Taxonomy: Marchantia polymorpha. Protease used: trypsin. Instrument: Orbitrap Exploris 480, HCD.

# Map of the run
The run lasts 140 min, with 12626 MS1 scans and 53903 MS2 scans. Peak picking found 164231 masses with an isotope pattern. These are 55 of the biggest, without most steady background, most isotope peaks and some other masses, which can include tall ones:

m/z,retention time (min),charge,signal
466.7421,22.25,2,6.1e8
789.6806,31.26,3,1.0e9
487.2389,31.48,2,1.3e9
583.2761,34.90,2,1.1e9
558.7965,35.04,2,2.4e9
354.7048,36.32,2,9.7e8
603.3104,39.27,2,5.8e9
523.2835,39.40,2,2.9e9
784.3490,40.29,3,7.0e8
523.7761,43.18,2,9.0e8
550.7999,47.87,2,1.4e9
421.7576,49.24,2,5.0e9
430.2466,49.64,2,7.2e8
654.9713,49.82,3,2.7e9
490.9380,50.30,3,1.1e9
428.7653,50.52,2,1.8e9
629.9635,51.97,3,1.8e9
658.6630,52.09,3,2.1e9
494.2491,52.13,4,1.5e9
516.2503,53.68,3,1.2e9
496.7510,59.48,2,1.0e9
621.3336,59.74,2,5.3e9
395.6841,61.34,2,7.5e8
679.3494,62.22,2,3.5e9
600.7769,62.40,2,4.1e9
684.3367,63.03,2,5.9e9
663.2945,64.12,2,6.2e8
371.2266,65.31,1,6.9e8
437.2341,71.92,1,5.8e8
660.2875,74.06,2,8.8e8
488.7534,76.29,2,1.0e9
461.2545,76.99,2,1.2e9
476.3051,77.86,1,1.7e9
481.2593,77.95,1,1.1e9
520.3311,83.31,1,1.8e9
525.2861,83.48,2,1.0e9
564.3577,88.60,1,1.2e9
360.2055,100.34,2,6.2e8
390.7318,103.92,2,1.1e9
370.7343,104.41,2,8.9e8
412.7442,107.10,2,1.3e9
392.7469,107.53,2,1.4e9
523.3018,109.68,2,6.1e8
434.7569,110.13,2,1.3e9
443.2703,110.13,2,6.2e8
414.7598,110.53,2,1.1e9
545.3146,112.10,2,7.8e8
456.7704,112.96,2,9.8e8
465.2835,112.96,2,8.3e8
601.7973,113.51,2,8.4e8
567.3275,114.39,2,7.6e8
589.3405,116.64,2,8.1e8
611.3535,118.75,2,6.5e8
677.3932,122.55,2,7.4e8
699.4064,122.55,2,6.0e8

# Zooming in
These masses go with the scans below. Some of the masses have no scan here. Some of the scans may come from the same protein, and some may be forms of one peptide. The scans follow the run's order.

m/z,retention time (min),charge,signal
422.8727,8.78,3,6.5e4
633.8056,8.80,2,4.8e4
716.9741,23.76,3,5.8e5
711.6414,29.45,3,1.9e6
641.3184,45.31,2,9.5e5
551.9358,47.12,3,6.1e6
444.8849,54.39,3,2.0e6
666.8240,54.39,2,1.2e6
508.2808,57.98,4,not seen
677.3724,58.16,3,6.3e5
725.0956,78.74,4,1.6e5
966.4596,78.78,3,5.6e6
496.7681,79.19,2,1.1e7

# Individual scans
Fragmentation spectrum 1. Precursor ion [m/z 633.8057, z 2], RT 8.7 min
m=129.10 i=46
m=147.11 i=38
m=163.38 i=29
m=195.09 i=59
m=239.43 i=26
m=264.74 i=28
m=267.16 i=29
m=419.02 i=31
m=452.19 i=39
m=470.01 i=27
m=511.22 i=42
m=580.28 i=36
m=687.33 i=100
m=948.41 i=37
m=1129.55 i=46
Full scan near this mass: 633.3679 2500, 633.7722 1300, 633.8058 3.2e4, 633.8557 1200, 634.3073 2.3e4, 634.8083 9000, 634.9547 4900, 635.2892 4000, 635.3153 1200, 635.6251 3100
Assigned peaks: 687.33 (y6), 195.09 (b2), 1129.55 (y10), 129.10 (y1-H2O), 511.22 (b9^2+), 452.19 (b4), 147.11 (y1), 580.28 (b5)
Call: HGEQKPDDNVK - high, 99%
From: Uncharacterized protein (AXG93_163s1270, A0A176VCA7)

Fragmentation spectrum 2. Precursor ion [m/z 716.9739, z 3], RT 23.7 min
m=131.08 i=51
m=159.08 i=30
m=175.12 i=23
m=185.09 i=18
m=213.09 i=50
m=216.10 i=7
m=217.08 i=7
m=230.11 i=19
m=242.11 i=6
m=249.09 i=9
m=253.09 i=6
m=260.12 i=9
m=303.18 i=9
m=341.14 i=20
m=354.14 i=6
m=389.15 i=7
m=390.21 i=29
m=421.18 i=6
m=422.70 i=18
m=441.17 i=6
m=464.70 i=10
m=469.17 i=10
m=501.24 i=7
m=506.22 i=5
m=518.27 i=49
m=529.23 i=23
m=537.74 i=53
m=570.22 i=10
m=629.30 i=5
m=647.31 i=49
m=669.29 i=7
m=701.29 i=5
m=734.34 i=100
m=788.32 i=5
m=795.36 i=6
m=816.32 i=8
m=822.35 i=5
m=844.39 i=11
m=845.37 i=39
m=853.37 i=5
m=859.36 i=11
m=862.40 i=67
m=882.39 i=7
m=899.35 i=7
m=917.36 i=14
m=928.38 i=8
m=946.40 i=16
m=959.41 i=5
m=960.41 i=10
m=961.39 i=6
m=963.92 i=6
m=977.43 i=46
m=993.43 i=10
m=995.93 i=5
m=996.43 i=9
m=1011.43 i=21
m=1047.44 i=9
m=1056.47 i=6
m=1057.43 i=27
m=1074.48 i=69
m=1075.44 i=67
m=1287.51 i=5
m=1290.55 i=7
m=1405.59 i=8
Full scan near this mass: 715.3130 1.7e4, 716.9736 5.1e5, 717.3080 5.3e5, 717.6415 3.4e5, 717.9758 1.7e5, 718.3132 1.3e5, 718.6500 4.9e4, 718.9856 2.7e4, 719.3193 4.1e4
Assigned peaks: 734.34 (y6), 1074.48 (y9), 1075.44 (b10), 862.40 (y7), 537.74 (y9^2+), 131.08 (a2), 213.09 (int PD), 647.31 (y5), 518.27 (y4), 977.43 (y8), 845.37 (y7-NH3), 159.08 (b2), 390.21 (y3), 1057.43 (b10-H2O), 175.12 (y1), 1011.43 (b10-CH4SO), 341.14 (int PDQ), 185.09 (int PD-CO), 422.70 (y7-H2O^2+), 946.40 (b9), 859.36 (b8), 844.39 (y7-H2O), 960.41 (y8-NH3), 464.70 (b9-H2O^2+), 469.17 (int HDSE), 260.12 (b3), 303.18 (y2), 249.09 (int TM[Oxidation]), 1047.44 (a10), 996.43 (y17^2+ iso1), 928.38 (b9-H2O), 1405.59 (y12), 501.24 (y4-NH3), 1290.55 (y11), 882.39 (b9-CH4SO), 216.10 (int QS), 389.15 (b4-H2O), 217.08 (int SE), 1056.47 (y9-H2O), 441.17 (int THDS), 242.11 (b3-H2O), 253.09 (int HD), 795.36 (b8-CH4SO), 963.92 (y17-CH4SO^2+), 354.14 (int THD), 421.18 (b8-H2O^2+), 1287.51 (b12), 959.41 (y8-H2O), 995.93 (y17^2+), 629.30 (y5-H2O), 506.22 (b5), 822.35 (y14^2+)
Call: SATM[Oxidation]VTHDSEPDQSEQSQR - high, 99%
From: Uncharacterized protein (AXG93_163s1270, A0A176VCA7)

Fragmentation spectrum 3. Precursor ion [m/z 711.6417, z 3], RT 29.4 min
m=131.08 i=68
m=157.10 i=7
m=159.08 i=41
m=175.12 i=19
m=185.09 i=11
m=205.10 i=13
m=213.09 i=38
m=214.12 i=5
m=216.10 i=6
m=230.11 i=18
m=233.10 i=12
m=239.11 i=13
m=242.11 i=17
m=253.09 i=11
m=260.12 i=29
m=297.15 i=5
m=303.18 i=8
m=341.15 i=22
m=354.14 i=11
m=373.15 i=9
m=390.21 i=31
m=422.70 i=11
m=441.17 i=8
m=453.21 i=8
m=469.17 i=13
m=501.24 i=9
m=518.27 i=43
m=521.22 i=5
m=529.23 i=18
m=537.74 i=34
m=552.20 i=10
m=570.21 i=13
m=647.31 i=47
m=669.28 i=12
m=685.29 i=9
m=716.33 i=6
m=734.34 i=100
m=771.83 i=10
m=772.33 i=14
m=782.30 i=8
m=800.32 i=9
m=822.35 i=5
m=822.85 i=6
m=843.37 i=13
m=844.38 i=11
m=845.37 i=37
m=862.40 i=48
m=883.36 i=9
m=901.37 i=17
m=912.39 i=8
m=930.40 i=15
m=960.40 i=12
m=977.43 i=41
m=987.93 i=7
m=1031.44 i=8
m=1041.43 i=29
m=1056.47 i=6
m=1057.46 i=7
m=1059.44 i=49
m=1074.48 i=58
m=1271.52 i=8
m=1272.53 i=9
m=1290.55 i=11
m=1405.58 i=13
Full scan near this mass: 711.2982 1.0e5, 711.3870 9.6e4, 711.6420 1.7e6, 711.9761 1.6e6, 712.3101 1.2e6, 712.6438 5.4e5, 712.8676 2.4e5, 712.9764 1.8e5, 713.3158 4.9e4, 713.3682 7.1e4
Compared with scan 2, the neutral mass is about 16.00 Da lighter. Shared peaks include that scan's y6, y7, y8, y9, y9^2+, y11, y12 and y14^2+. Shifted by that mass, divided by the ion's charge: that scan's b8 to 843.37, b9 to 930.40, b10 to 1059.44, b12 to 1271.52, y17^2+ to 987.93.
Assigned peaks: 734.34 (y6), 131.08 (a2), 1074.48 (y9), 1059.44 (b10), 862.40 (y7), 647.31 (y5), 518.27 (y4), 159.08 (b2), 977.43 (y8), 213.09 (int PD), 845.37 (y7-NH3), 537.74 (y9^2+), 390.21 (y3), 260.12 (b3), 1041.43 (b10-H2O), 341.15 (int PDQ), 175.12 (y1), 529.23 (y9-NH3^2+), 242.11 (b3-H2O), 930.40 (b9), 772.33 (y13^2+ iso1), 469.17 (int HDSE), 239.11 (int TH), 1405.58 (y12), 205.10 (int TM-CO), 843.37 (b8), 233.10 (int TM), 960.40 (y8-NH3), 422.70 (y7-H2O^2+), 253.09 (int HD), 354.14 (int THD), 185.09 (int PD-CO), 1290.55 (y11), 771.83 (y13^2+), 373.15 (b4-H2O), 501.24 (y4-NH3), 1272.53 (b12 iso1), 912.39 (b9-H2O), 303.18 (y2), 1031.44 (a10), 1271.52 (b12), 441.17 (int THDS), 453.21 (int VTHD), 1057.46 (y9-NH3), 987.93 (y17^2+), 716.33 (y6-H2O), 822.85 (y14^2+ iso1), 1056.47 (y9-H2O), 216.10 (int QS), 521.22 (b10-H2O^2+), 822.35 (y14^2+)
Call: SATMVTHDSEPDQSEQSQR - high, 99%
From: Uncharacterized protein (AXG93_163s1270, A0A176VCA7)

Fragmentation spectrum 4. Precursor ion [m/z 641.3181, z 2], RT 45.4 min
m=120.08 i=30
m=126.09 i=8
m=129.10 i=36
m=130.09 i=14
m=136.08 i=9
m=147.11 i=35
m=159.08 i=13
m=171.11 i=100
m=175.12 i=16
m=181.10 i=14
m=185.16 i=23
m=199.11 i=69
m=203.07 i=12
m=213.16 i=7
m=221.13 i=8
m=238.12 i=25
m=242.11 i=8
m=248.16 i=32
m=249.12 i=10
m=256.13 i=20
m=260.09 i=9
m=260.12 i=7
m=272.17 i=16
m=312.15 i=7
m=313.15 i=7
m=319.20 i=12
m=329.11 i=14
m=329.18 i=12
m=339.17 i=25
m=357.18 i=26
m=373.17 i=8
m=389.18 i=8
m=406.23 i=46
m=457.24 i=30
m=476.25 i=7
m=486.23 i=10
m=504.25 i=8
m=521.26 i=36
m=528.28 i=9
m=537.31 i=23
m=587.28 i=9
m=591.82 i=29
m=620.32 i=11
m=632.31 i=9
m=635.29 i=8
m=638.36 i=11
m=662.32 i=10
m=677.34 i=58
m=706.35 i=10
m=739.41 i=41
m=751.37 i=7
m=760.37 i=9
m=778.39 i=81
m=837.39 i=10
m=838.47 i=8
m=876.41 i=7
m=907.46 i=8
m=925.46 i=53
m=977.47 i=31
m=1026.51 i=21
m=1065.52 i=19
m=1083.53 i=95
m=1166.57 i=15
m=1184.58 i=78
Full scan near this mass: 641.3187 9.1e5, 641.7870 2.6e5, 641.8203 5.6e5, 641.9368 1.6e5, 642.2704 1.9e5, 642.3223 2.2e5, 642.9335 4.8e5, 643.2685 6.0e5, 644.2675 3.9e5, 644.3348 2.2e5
Assigned peaks: 171.11 (a2), 1083.53 (y11), 778.39 (y8), 1184.58 (y12), 199.11 (b2), 677.34 (y7), 925.46 (y9), 406.23 (y4), 129.10 (y1-H2O), 521.26 (y5), 147.11 (y1), 248.16 (y2), 120.08 (Imm-F), 357.18 (b4), 339.17 (b4-H2O), 238.12 (b3-H2O), 1026.51 (y10), 256.13 (b3), 1065.52 (y11-H2O), 1166.57 (y12-H2O), 130.09 (y1-NH3), 181.10 (b2-H2O), 159.08 (int TG), 319.20 (y3), 203.07 (int DS), 329.18 (a4), 620.32 (y6), 662.32 (b7), 249.12 (int TF), 486.23 (b5-H2O), 632.31 (precursor-H2O^2+), 587.28 (b6-H2O), 242.11 (int TGT-H2O), 907.46 (y9-H2O), 504.25 (b5), 373.17 (int TGVD), 221.13 (int TF-CO), 260.12 (int TGT), 876.41 (b9), 476.25 (a5)
Call: PTGTFTGVDSATK - high, 99%
From: Uncharacterized protein (AXG93_163s1270, A0A176VCA7)

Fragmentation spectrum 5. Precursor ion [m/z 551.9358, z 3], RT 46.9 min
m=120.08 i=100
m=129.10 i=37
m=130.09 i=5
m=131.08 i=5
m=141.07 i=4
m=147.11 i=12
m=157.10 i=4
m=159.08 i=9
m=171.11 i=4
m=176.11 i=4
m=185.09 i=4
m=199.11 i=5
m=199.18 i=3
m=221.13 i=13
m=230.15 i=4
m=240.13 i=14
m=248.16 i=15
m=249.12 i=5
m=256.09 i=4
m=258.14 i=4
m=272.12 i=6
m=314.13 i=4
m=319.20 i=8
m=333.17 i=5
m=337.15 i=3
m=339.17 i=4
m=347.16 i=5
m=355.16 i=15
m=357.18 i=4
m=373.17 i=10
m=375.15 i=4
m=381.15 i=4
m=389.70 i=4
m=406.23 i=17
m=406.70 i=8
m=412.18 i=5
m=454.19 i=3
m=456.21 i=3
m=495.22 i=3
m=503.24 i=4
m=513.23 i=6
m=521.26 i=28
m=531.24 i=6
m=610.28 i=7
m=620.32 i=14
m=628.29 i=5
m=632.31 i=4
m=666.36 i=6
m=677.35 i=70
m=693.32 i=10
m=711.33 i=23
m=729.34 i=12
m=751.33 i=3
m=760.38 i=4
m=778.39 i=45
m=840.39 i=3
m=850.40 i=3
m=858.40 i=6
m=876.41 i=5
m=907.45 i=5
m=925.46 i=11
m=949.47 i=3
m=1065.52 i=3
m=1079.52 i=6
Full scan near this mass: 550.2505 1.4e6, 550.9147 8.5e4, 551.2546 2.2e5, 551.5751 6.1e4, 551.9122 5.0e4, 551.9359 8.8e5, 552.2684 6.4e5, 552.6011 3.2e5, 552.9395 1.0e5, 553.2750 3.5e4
Against scan 4, the neutral mass is about 372.16 Da heavier. Recurring here: that scan's y2, y3, y4, y5, y6, y7, y8 and y9. Shifted by that mass: scan 4's b3 to 628.29 (b6 here), b4 to 729.34 (b7 here), b5 to 876.41 (b8 here).
Assigned peaks: 120.08 (Imm-F), 677.35 (y7), 778.39 (y8), 129.10 (y1-H2O), 521.26 (y5), 711.33 (b7-H2O), 406.23 (y4), 248.16 (y2), 355.16 (b3-H2O), 240.13 (b2-H2O), 620.32 (y6), 221.13 (int TF-CO), 729.34 (b7), 147.11 (y1), 925.46 (y9), 373.17 (b3), 159.08 (int TG), 319.20 (y3), 610.28 (b6-H2O), 272.12 (int GVD), 858.40 (b8-H2O), 130.09 (y1-NH3), 131.08 (int TG-CO), 199.11 (int PT), 628.29 (b6), 907.45 (y9-H2O), 876.41 (b8), 249.12 (int TF), 760.38 (y8-H2O), 230.15 (a2), 632.31 (y13-H2O^2+), 314.13 (int DPT), 375.15 (int DSAT), 258.14 (b2), 141.07 (int TG-H2O), 157.10 (int GV), 357.18 (int PTGT), 503.24 (y5-H2O), 171.11 (int PT-CO), 389.70 (y8^2+), 1065.52 (y11-H2O)
Call: EKDPTGTFTGVDSATK - high, 99%
From: Uncharacterized protein (AXG93_163s1270, A0A176VCA7)

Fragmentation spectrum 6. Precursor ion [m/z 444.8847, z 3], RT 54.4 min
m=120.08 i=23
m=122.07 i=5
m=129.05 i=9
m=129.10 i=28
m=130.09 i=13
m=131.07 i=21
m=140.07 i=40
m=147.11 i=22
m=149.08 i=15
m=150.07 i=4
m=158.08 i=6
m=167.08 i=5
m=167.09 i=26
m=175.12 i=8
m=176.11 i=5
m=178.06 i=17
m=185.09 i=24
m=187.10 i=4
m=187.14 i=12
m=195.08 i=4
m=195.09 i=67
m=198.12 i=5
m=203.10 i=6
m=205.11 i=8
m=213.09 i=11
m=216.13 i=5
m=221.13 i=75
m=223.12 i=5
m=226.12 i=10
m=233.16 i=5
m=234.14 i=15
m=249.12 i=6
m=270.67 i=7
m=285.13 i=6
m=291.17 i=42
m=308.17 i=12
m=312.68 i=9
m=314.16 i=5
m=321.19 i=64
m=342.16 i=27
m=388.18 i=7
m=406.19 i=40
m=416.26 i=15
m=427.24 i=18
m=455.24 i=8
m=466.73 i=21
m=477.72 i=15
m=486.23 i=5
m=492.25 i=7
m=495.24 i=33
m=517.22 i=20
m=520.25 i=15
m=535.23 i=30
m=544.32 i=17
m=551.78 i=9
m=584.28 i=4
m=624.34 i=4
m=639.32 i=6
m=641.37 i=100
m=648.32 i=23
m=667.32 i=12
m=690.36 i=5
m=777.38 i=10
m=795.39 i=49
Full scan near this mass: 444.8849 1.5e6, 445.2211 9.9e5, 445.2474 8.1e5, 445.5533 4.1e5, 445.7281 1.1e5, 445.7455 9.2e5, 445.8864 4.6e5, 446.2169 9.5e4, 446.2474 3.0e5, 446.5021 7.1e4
Assigned peaks: 195.09 (y4-NH3^2+), 795.39 (y7), 291.17 (y3), 406.19 (y4), 495.24 (y9^2+), 535.23 (y5), 129.10 (y1-H2O), 342.16 (int GHF), 648.32 (y6), 120.08 (Imm-F), 147.11 (y1), 466.73 (y8^2+), 517.22 (y5-H2O), 520.25 (b5-H2O), 234.14 (y2), 130.09 (y1-NH3), 308.17 (int IGH), 667.32 (b6-H2O), 213.09 (b2-H2O), 777.38 (y7-H2O), 551.78 (y10^2+), 455.24 (int IGHF), 388.18 (y4-H2O), 203.10 (a2), 285.13 (int HF), 486.23 (y9-H2O^2+), 216.13 (y2-H2O)
Call: ETIGHFIEN[Deamidated]GSK - high, 99%
From: Uncharacterized protein (AXG93_163s1270, A0A176VCA7)

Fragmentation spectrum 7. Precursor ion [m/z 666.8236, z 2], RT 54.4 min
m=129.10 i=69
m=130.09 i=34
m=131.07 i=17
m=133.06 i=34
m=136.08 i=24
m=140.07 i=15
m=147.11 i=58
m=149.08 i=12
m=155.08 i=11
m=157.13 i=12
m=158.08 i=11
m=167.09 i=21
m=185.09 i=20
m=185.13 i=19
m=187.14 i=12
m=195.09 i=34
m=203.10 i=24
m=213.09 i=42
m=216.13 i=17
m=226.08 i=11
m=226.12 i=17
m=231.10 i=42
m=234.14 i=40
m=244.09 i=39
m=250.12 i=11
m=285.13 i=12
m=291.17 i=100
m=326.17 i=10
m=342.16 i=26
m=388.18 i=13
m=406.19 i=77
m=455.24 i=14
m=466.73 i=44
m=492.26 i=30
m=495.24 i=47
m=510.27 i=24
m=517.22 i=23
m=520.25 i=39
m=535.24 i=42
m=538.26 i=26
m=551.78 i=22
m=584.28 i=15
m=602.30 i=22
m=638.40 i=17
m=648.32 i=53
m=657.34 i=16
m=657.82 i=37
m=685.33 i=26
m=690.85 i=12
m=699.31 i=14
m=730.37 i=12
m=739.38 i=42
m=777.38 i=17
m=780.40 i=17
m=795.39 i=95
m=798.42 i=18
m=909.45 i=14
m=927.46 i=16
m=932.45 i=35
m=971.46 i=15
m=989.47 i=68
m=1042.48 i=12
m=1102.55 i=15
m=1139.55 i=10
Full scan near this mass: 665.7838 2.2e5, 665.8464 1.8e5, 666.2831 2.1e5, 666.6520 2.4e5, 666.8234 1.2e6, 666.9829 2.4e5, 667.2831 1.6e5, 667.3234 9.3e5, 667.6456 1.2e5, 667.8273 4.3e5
The same neutral mass as scan 6, in a different charge state and at about the same time. Recurring here: that scan's y3, y4, y5, y6, y7, y8^2+, y9^2+ and y10^2+.
Assigned peaks: 291.17 (y3), 795.39 (y7), 406.19 (y4), 129.10 (y1-H2O), 989.47 (y9), 147.11 (y1), 648.32 (y6), 495.24 (y9^2+), 466.73 (y8^2+), 535.24 (y5), 231.10 (b2), 213.09 (b2-H2O), 234.14 (y2), 520.25 (b5-H2O), 657.82 (precursor-H2O^2+), 932.45 (y8), 130.09 (y1-NH3), 195.09 (int GH), 685.33 (b6), 342.16 (int GHF), 538.26 (b5), 203.10 (a2), 510.27 (a5), 517.22 (y5-H2O), 602.30 (y11^2+), 551.78 (y10^2+), 167.09 (int GH-CO), 798.42 (b7), 777.38 (y7-H2O), 780.40 (b7-H2O), 216.13 (y2-H2O), 927.46 (b8), 971.46 (y9-H2O), 1102.55 (y10), 455.24 (int IGHF), 909.45 (b8-H2O), 388.18 (y4-H2O), 285.13 (int HF), 1042.48 (b9), 326.17 (b3-H2O)
Call: ETIGHFIEN[Deamidated]GSK - high, 99%
From: Uncharacterized protein (AXG93_163s1270, A0A176VCA7)

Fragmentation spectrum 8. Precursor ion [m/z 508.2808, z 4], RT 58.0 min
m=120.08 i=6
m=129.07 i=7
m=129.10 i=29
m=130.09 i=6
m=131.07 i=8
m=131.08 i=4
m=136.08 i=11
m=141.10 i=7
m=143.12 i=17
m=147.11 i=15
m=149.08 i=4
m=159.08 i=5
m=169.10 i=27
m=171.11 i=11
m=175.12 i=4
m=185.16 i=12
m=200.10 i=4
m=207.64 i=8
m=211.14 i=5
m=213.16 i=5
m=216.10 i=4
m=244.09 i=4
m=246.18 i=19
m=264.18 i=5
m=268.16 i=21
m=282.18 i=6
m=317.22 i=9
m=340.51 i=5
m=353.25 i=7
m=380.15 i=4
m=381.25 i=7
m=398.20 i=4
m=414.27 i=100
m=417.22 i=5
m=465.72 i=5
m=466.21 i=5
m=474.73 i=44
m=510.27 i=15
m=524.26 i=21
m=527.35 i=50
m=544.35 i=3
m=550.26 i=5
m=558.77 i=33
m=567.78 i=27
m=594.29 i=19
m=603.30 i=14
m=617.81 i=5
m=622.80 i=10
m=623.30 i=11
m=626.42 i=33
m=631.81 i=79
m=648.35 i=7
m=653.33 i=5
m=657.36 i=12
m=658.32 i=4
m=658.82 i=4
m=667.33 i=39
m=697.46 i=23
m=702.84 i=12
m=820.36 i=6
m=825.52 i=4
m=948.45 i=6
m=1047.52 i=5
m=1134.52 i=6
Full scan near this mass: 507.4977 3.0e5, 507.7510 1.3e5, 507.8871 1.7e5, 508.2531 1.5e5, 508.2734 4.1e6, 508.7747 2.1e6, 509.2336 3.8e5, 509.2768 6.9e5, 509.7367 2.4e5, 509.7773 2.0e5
Assigned peaks: 414.27 (y4), 631.81 (b13^2+), 527.35 (y5), 474.73 (b9^2+), 667.33 (b14^2+), 626.42 (y6), 558.77 (b11-H2O^2+), 129.10 (y1-H2O), 567.78 (b11^2+), 169.10 (int PA), 697.46 (y7), 524.26 (b10^2+), 268.16 (int PAV), 594.29 (b12-H2O^2+), 246.18 (y2), 143.12 (int AV-CO), 147.11 (y1), 603.30 (b12^2+), 702.84 (b15^2+), 185.16 (int VL-CO), 171.11 (int AV), 623.30 (b13-NH3^2+), 622.80 (b13-H2O^2+), 317.22 (y3), 207.64 (y4^2+), 381.25 (int AVLP), 129.07 (int AG), 141.10 (int PA-CO), 648.35 (b6), 282.18 (int LPA), 130.09 (y1-NH3), 948.45 (b9), 417.22 (b8^2+), 159.08 (int SA), 213.16 (int VL), 466.21 (b9-NH3^2+), 211.14 (int LP), 1047.52 (b10), 264.18 (y5^2+), 465.72 (b9-H2O^2+), 216.10 (int SAG), 200.10 (int AGA), 658.82 (b14-H2O^2+ iso1), 131.08 (int SA-CO), 825.52 (y9), 244.09 (int QD), 658.32 (b14-H2O^2+), 398.20 (b4)
Call: KPGDLHGQDVSAGAAVLPAVK - high, 99%
From: a variant or close relative of Uncharacterized protein (AXG93_163s1270, A0A176VCA7)

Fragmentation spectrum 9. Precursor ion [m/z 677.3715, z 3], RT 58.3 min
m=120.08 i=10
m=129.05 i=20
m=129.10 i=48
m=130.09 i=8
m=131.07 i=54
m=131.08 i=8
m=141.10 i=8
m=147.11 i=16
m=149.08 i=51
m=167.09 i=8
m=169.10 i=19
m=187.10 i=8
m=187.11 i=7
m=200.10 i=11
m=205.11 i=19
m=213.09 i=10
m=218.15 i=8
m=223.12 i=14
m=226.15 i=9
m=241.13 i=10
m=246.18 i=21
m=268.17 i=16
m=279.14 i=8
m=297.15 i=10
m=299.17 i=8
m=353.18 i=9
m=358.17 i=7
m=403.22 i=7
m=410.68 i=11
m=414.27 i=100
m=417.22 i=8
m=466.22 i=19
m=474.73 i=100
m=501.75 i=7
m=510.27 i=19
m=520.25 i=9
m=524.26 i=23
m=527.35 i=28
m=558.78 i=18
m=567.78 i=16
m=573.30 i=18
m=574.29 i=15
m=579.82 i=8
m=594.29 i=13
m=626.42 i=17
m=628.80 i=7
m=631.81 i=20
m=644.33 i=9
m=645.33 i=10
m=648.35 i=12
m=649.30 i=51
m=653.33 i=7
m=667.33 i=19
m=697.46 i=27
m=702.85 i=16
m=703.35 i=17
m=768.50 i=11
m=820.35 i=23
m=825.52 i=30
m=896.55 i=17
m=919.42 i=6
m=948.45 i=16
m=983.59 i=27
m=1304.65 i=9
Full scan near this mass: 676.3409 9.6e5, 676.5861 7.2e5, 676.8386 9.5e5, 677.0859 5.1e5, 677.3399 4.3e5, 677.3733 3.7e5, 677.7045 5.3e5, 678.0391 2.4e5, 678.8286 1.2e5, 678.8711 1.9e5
Same neutral mass as scan 8, in a different charge state and at about the same time. Shared peaks include that scan's b15^2+, y1, y2, y4, y5, y6, y7 and y9.
Assigned peaks: 414.27 (y4), 474.73 (b9^2+), 129.10 (y1-H2O), 825.52 (y9), 527.35 (y5), 983.59 (y11), 697.46 (y7), 524.26 (b10^2+), 246.18 (y2), 631.81 (b13^2+), 667.33 (b14^2+), 169.10 (int PA), 466.22 (b9-NH3^2+), 558.78 (b11-H2O^2+), 626.42 (y6), 703.35 (b15^2+ iso1), 896.55 (y10), 702.85 (b15^2+), 147.11 (y1), 567.78 (b11^2+), 948.45 (b9), 268.17 (int PAV), 594.29 (b12-H2O^2+), 648.35 (b6), 200.10 (int AGA), 768.50 (y8), 226.15 (b2), 520.25 (int PGDLH), 353.18 (b7^2+), 417.22 (b8^2+), 299.17 (int GAAV), 130.09 (y1-NH3), 141.10 (int PA-CO), 187.11 (int VS)
Call: KPGDLHGQDVSAGAAVLPAVK - high, 99%
From: a variant or close relative of Uncharacterized protein (AXG93_163s1270, A0A176VCA7)

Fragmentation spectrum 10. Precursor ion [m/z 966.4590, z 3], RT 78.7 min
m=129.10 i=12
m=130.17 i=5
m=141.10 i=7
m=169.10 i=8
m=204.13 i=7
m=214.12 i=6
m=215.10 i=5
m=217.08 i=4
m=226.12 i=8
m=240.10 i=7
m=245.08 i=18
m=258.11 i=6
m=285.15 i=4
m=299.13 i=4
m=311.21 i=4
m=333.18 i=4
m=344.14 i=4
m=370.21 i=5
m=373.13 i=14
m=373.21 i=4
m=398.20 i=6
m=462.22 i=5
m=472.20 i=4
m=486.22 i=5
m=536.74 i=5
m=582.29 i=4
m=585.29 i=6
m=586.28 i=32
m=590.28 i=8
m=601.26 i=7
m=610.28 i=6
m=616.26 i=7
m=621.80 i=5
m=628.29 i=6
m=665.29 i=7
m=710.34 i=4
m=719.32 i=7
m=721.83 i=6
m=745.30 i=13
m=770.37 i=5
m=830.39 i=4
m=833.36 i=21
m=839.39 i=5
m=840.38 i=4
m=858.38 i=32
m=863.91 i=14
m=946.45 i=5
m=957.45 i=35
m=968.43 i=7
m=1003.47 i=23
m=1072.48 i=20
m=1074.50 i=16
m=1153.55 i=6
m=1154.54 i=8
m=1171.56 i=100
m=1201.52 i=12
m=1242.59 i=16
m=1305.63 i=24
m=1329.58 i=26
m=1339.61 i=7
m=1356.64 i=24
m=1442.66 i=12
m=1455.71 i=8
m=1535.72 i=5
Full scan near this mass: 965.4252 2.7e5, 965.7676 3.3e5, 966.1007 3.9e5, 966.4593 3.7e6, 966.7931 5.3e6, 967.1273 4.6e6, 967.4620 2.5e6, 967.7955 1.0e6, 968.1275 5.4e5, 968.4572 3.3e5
Assigned peaks: 1171.56 (y11), 957.45 (b8), 586.28 (y11^2+), 858.38 (b7), 1329.58 (b11), 1356.64 (y13), 1003.47 (y9), 833.36 (y7), 1072.48 (b9), 245.08 (int ED), 1242.59 (y12), 1074.50 (y10), 373.13 (int NEE), 863.91 (b15^2+), 745.30 (b6), 129.10 (y1-H2O), 1201.52 (b10), 1442.66 (b12), 590.28 (y5), 169.10 (int AP), 226.12 (b2-NH3), 1455.71 (y14), 665.29 (b11^2+), 601.26 (b10^2+), 719.32 (y6), 141.10 (int AP-CO), 616.26 (b5), 204.13 (y2), 1339.61 (y13-NH3), 240.10 (int EQ-H2O), 721.83 (b12^2+), 258.11 (int EQ), 214.12 (int VN), 1153.55 (y11-H2O), 215.10 (int VD), 486.22 (int DEQL), 462.22 (y4), 621.80 (y12^2+), 946.45 (y8), 536.74 (b9^2+), 472.20 (int VDEQ), 840.38 (b7-H2O), 344.14 (int VDE), 830.39 (a7), 582.29 (int PAGINE), 217.08 (int ED-CO), 285.15 (int VNA), 333.18 (y3)
Call: KNEEDEIVDEQLVNAPAGINEQEEGK - high, 99%
From: Uncharacterized protein (AXG93_163s1270, A0A176VCA7)

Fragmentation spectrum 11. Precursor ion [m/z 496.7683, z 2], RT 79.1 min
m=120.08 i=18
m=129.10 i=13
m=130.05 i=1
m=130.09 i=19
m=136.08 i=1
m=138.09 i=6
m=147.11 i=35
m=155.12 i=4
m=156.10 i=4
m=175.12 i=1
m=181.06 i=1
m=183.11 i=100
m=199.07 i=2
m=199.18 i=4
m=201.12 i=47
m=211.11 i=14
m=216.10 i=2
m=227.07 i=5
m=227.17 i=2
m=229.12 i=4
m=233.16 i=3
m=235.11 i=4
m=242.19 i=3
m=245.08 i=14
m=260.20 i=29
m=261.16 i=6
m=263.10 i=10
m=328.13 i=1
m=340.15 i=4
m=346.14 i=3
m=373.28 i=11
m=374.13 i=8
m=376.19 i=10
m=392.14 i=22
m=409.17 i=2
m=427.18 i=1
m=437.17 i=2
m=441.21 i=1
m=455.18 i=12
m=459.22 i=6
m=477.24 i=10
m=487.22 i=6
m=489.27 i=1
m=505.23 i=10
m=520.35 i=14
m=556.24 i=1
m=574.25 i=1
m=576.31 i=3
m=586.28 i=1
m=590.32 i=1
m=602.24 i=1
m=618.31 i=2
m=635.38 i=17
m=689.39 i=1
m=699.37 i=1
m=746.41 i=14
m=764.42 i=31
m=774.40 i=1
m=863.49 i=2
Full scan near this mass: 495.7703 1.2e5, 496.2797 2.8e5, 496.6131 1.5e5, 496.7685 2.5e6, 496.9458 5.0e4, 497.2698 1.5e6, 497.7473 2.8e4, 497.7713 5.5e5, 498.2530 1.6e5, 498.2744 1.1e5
Assigned peaks: 201.12 (a2), 147.11 (y1), 764.42 (y6), 260.20 (y2), 392.14 (int EDF), 130.09 (y1-NH3), 120.08 (Imm-F), 635.38 (y5), 520.35 (y4), 211.11 (b2-H2O), 746.41 (y6-H2O), 245.08 (int ED), 129.10 (y1-H2O), 455.18 (b4-H2O), 373.28 (y3), 505.23 (int EDFL), 376.19 (int DFL), 263.10 (int DF), 374.13 (int EDF-H2O), 261.16 (int FL), 227.07 (int ED-H2O), 229.12 (b2), 340.15 (b3-H2O), 235.11 (int DF-CO), 199.18 (int LI-CO), 242.19 (y2-H2O), 233.16 (int FL-CO), 863.49 (y7), 227.17 (int LI), 602.24 (b5-H2O), 489.27 (int DFLI)
Call: EVEDFLIK - high, 99%
From: Uncharacterized protein (AXG93_163s1270, A0A176VCA7)
Apparently also in the isolation window: SQIQEIVLVGGSTR (3+, m/z 496.28): 175.12 (y1), 216.10 (b2), 477.24 (y5), 576.31 (y6), 586.28 (b5), 689.39 (y7), 699.37 (b6)

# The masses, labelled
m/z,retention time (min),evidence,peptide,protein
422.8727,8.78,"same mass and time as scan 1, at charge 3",HGEQKPDDNVK,Uncharacterized protein (A0A176VCA7)
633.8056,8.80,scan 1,HGEQKPDDNVK,Uncharacterized protein (A0A176VCA7)
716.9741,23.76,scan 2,SATM[Oxidation]VTHDSEPDQSEQSQR,Uncharacterized protein (A0A176VCA7)
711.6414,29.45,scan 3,SATMVTHDSEPDQSEQSQR,Uncharacterized protein (A0A176VCA7)
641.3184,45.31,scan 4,PTGTFTGVDSATK,Uncharacterized protein (A0A176VCA7)
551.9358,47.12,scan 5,EKDPTGTFTGVDSATK,Uncharacterized protein (A0A176VCA7)
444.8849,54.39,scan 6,ETIGHFIEN[Deamidated]GSK,Uncharacterized protein (A0A176VCA7)
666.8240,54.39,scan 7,ETIGHFIEN[Deamidated]GSK,Uncharacterized protein (A0A176VCA7)
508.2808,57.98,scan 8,KPGDLHGQDVSAGAAVLPAVK,a variant or close relative of Uncharacterized protein (A0A176VCA7)
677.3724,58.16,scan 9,KPGDLHGQDVSAGAAVLPAVK,a variant or close relative of Uncharacterized protein (A0A176VCA7)
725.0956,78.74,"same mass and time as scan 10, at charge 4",KNEEDEIVDEQLVNAPAGINEQEEGK,Uncharacterized protein (A0A176VCA7)
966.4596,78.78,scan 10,KNEEDEIVDEQLVNAPAGINEQEEGK,Uncharacterized protein (A0A176VCA7)
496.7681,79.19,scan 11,EVEDFLIK,Uncharacterized protein (A0A176VCA7)

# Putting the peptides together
- Scans 1, 2, 3, 4, 5, 6, 7, 8, 9, 10 and 11: 8 peptides of Uncharacterized protein (AXG93_163s1270, A0A176VCA7) or of its close relatives.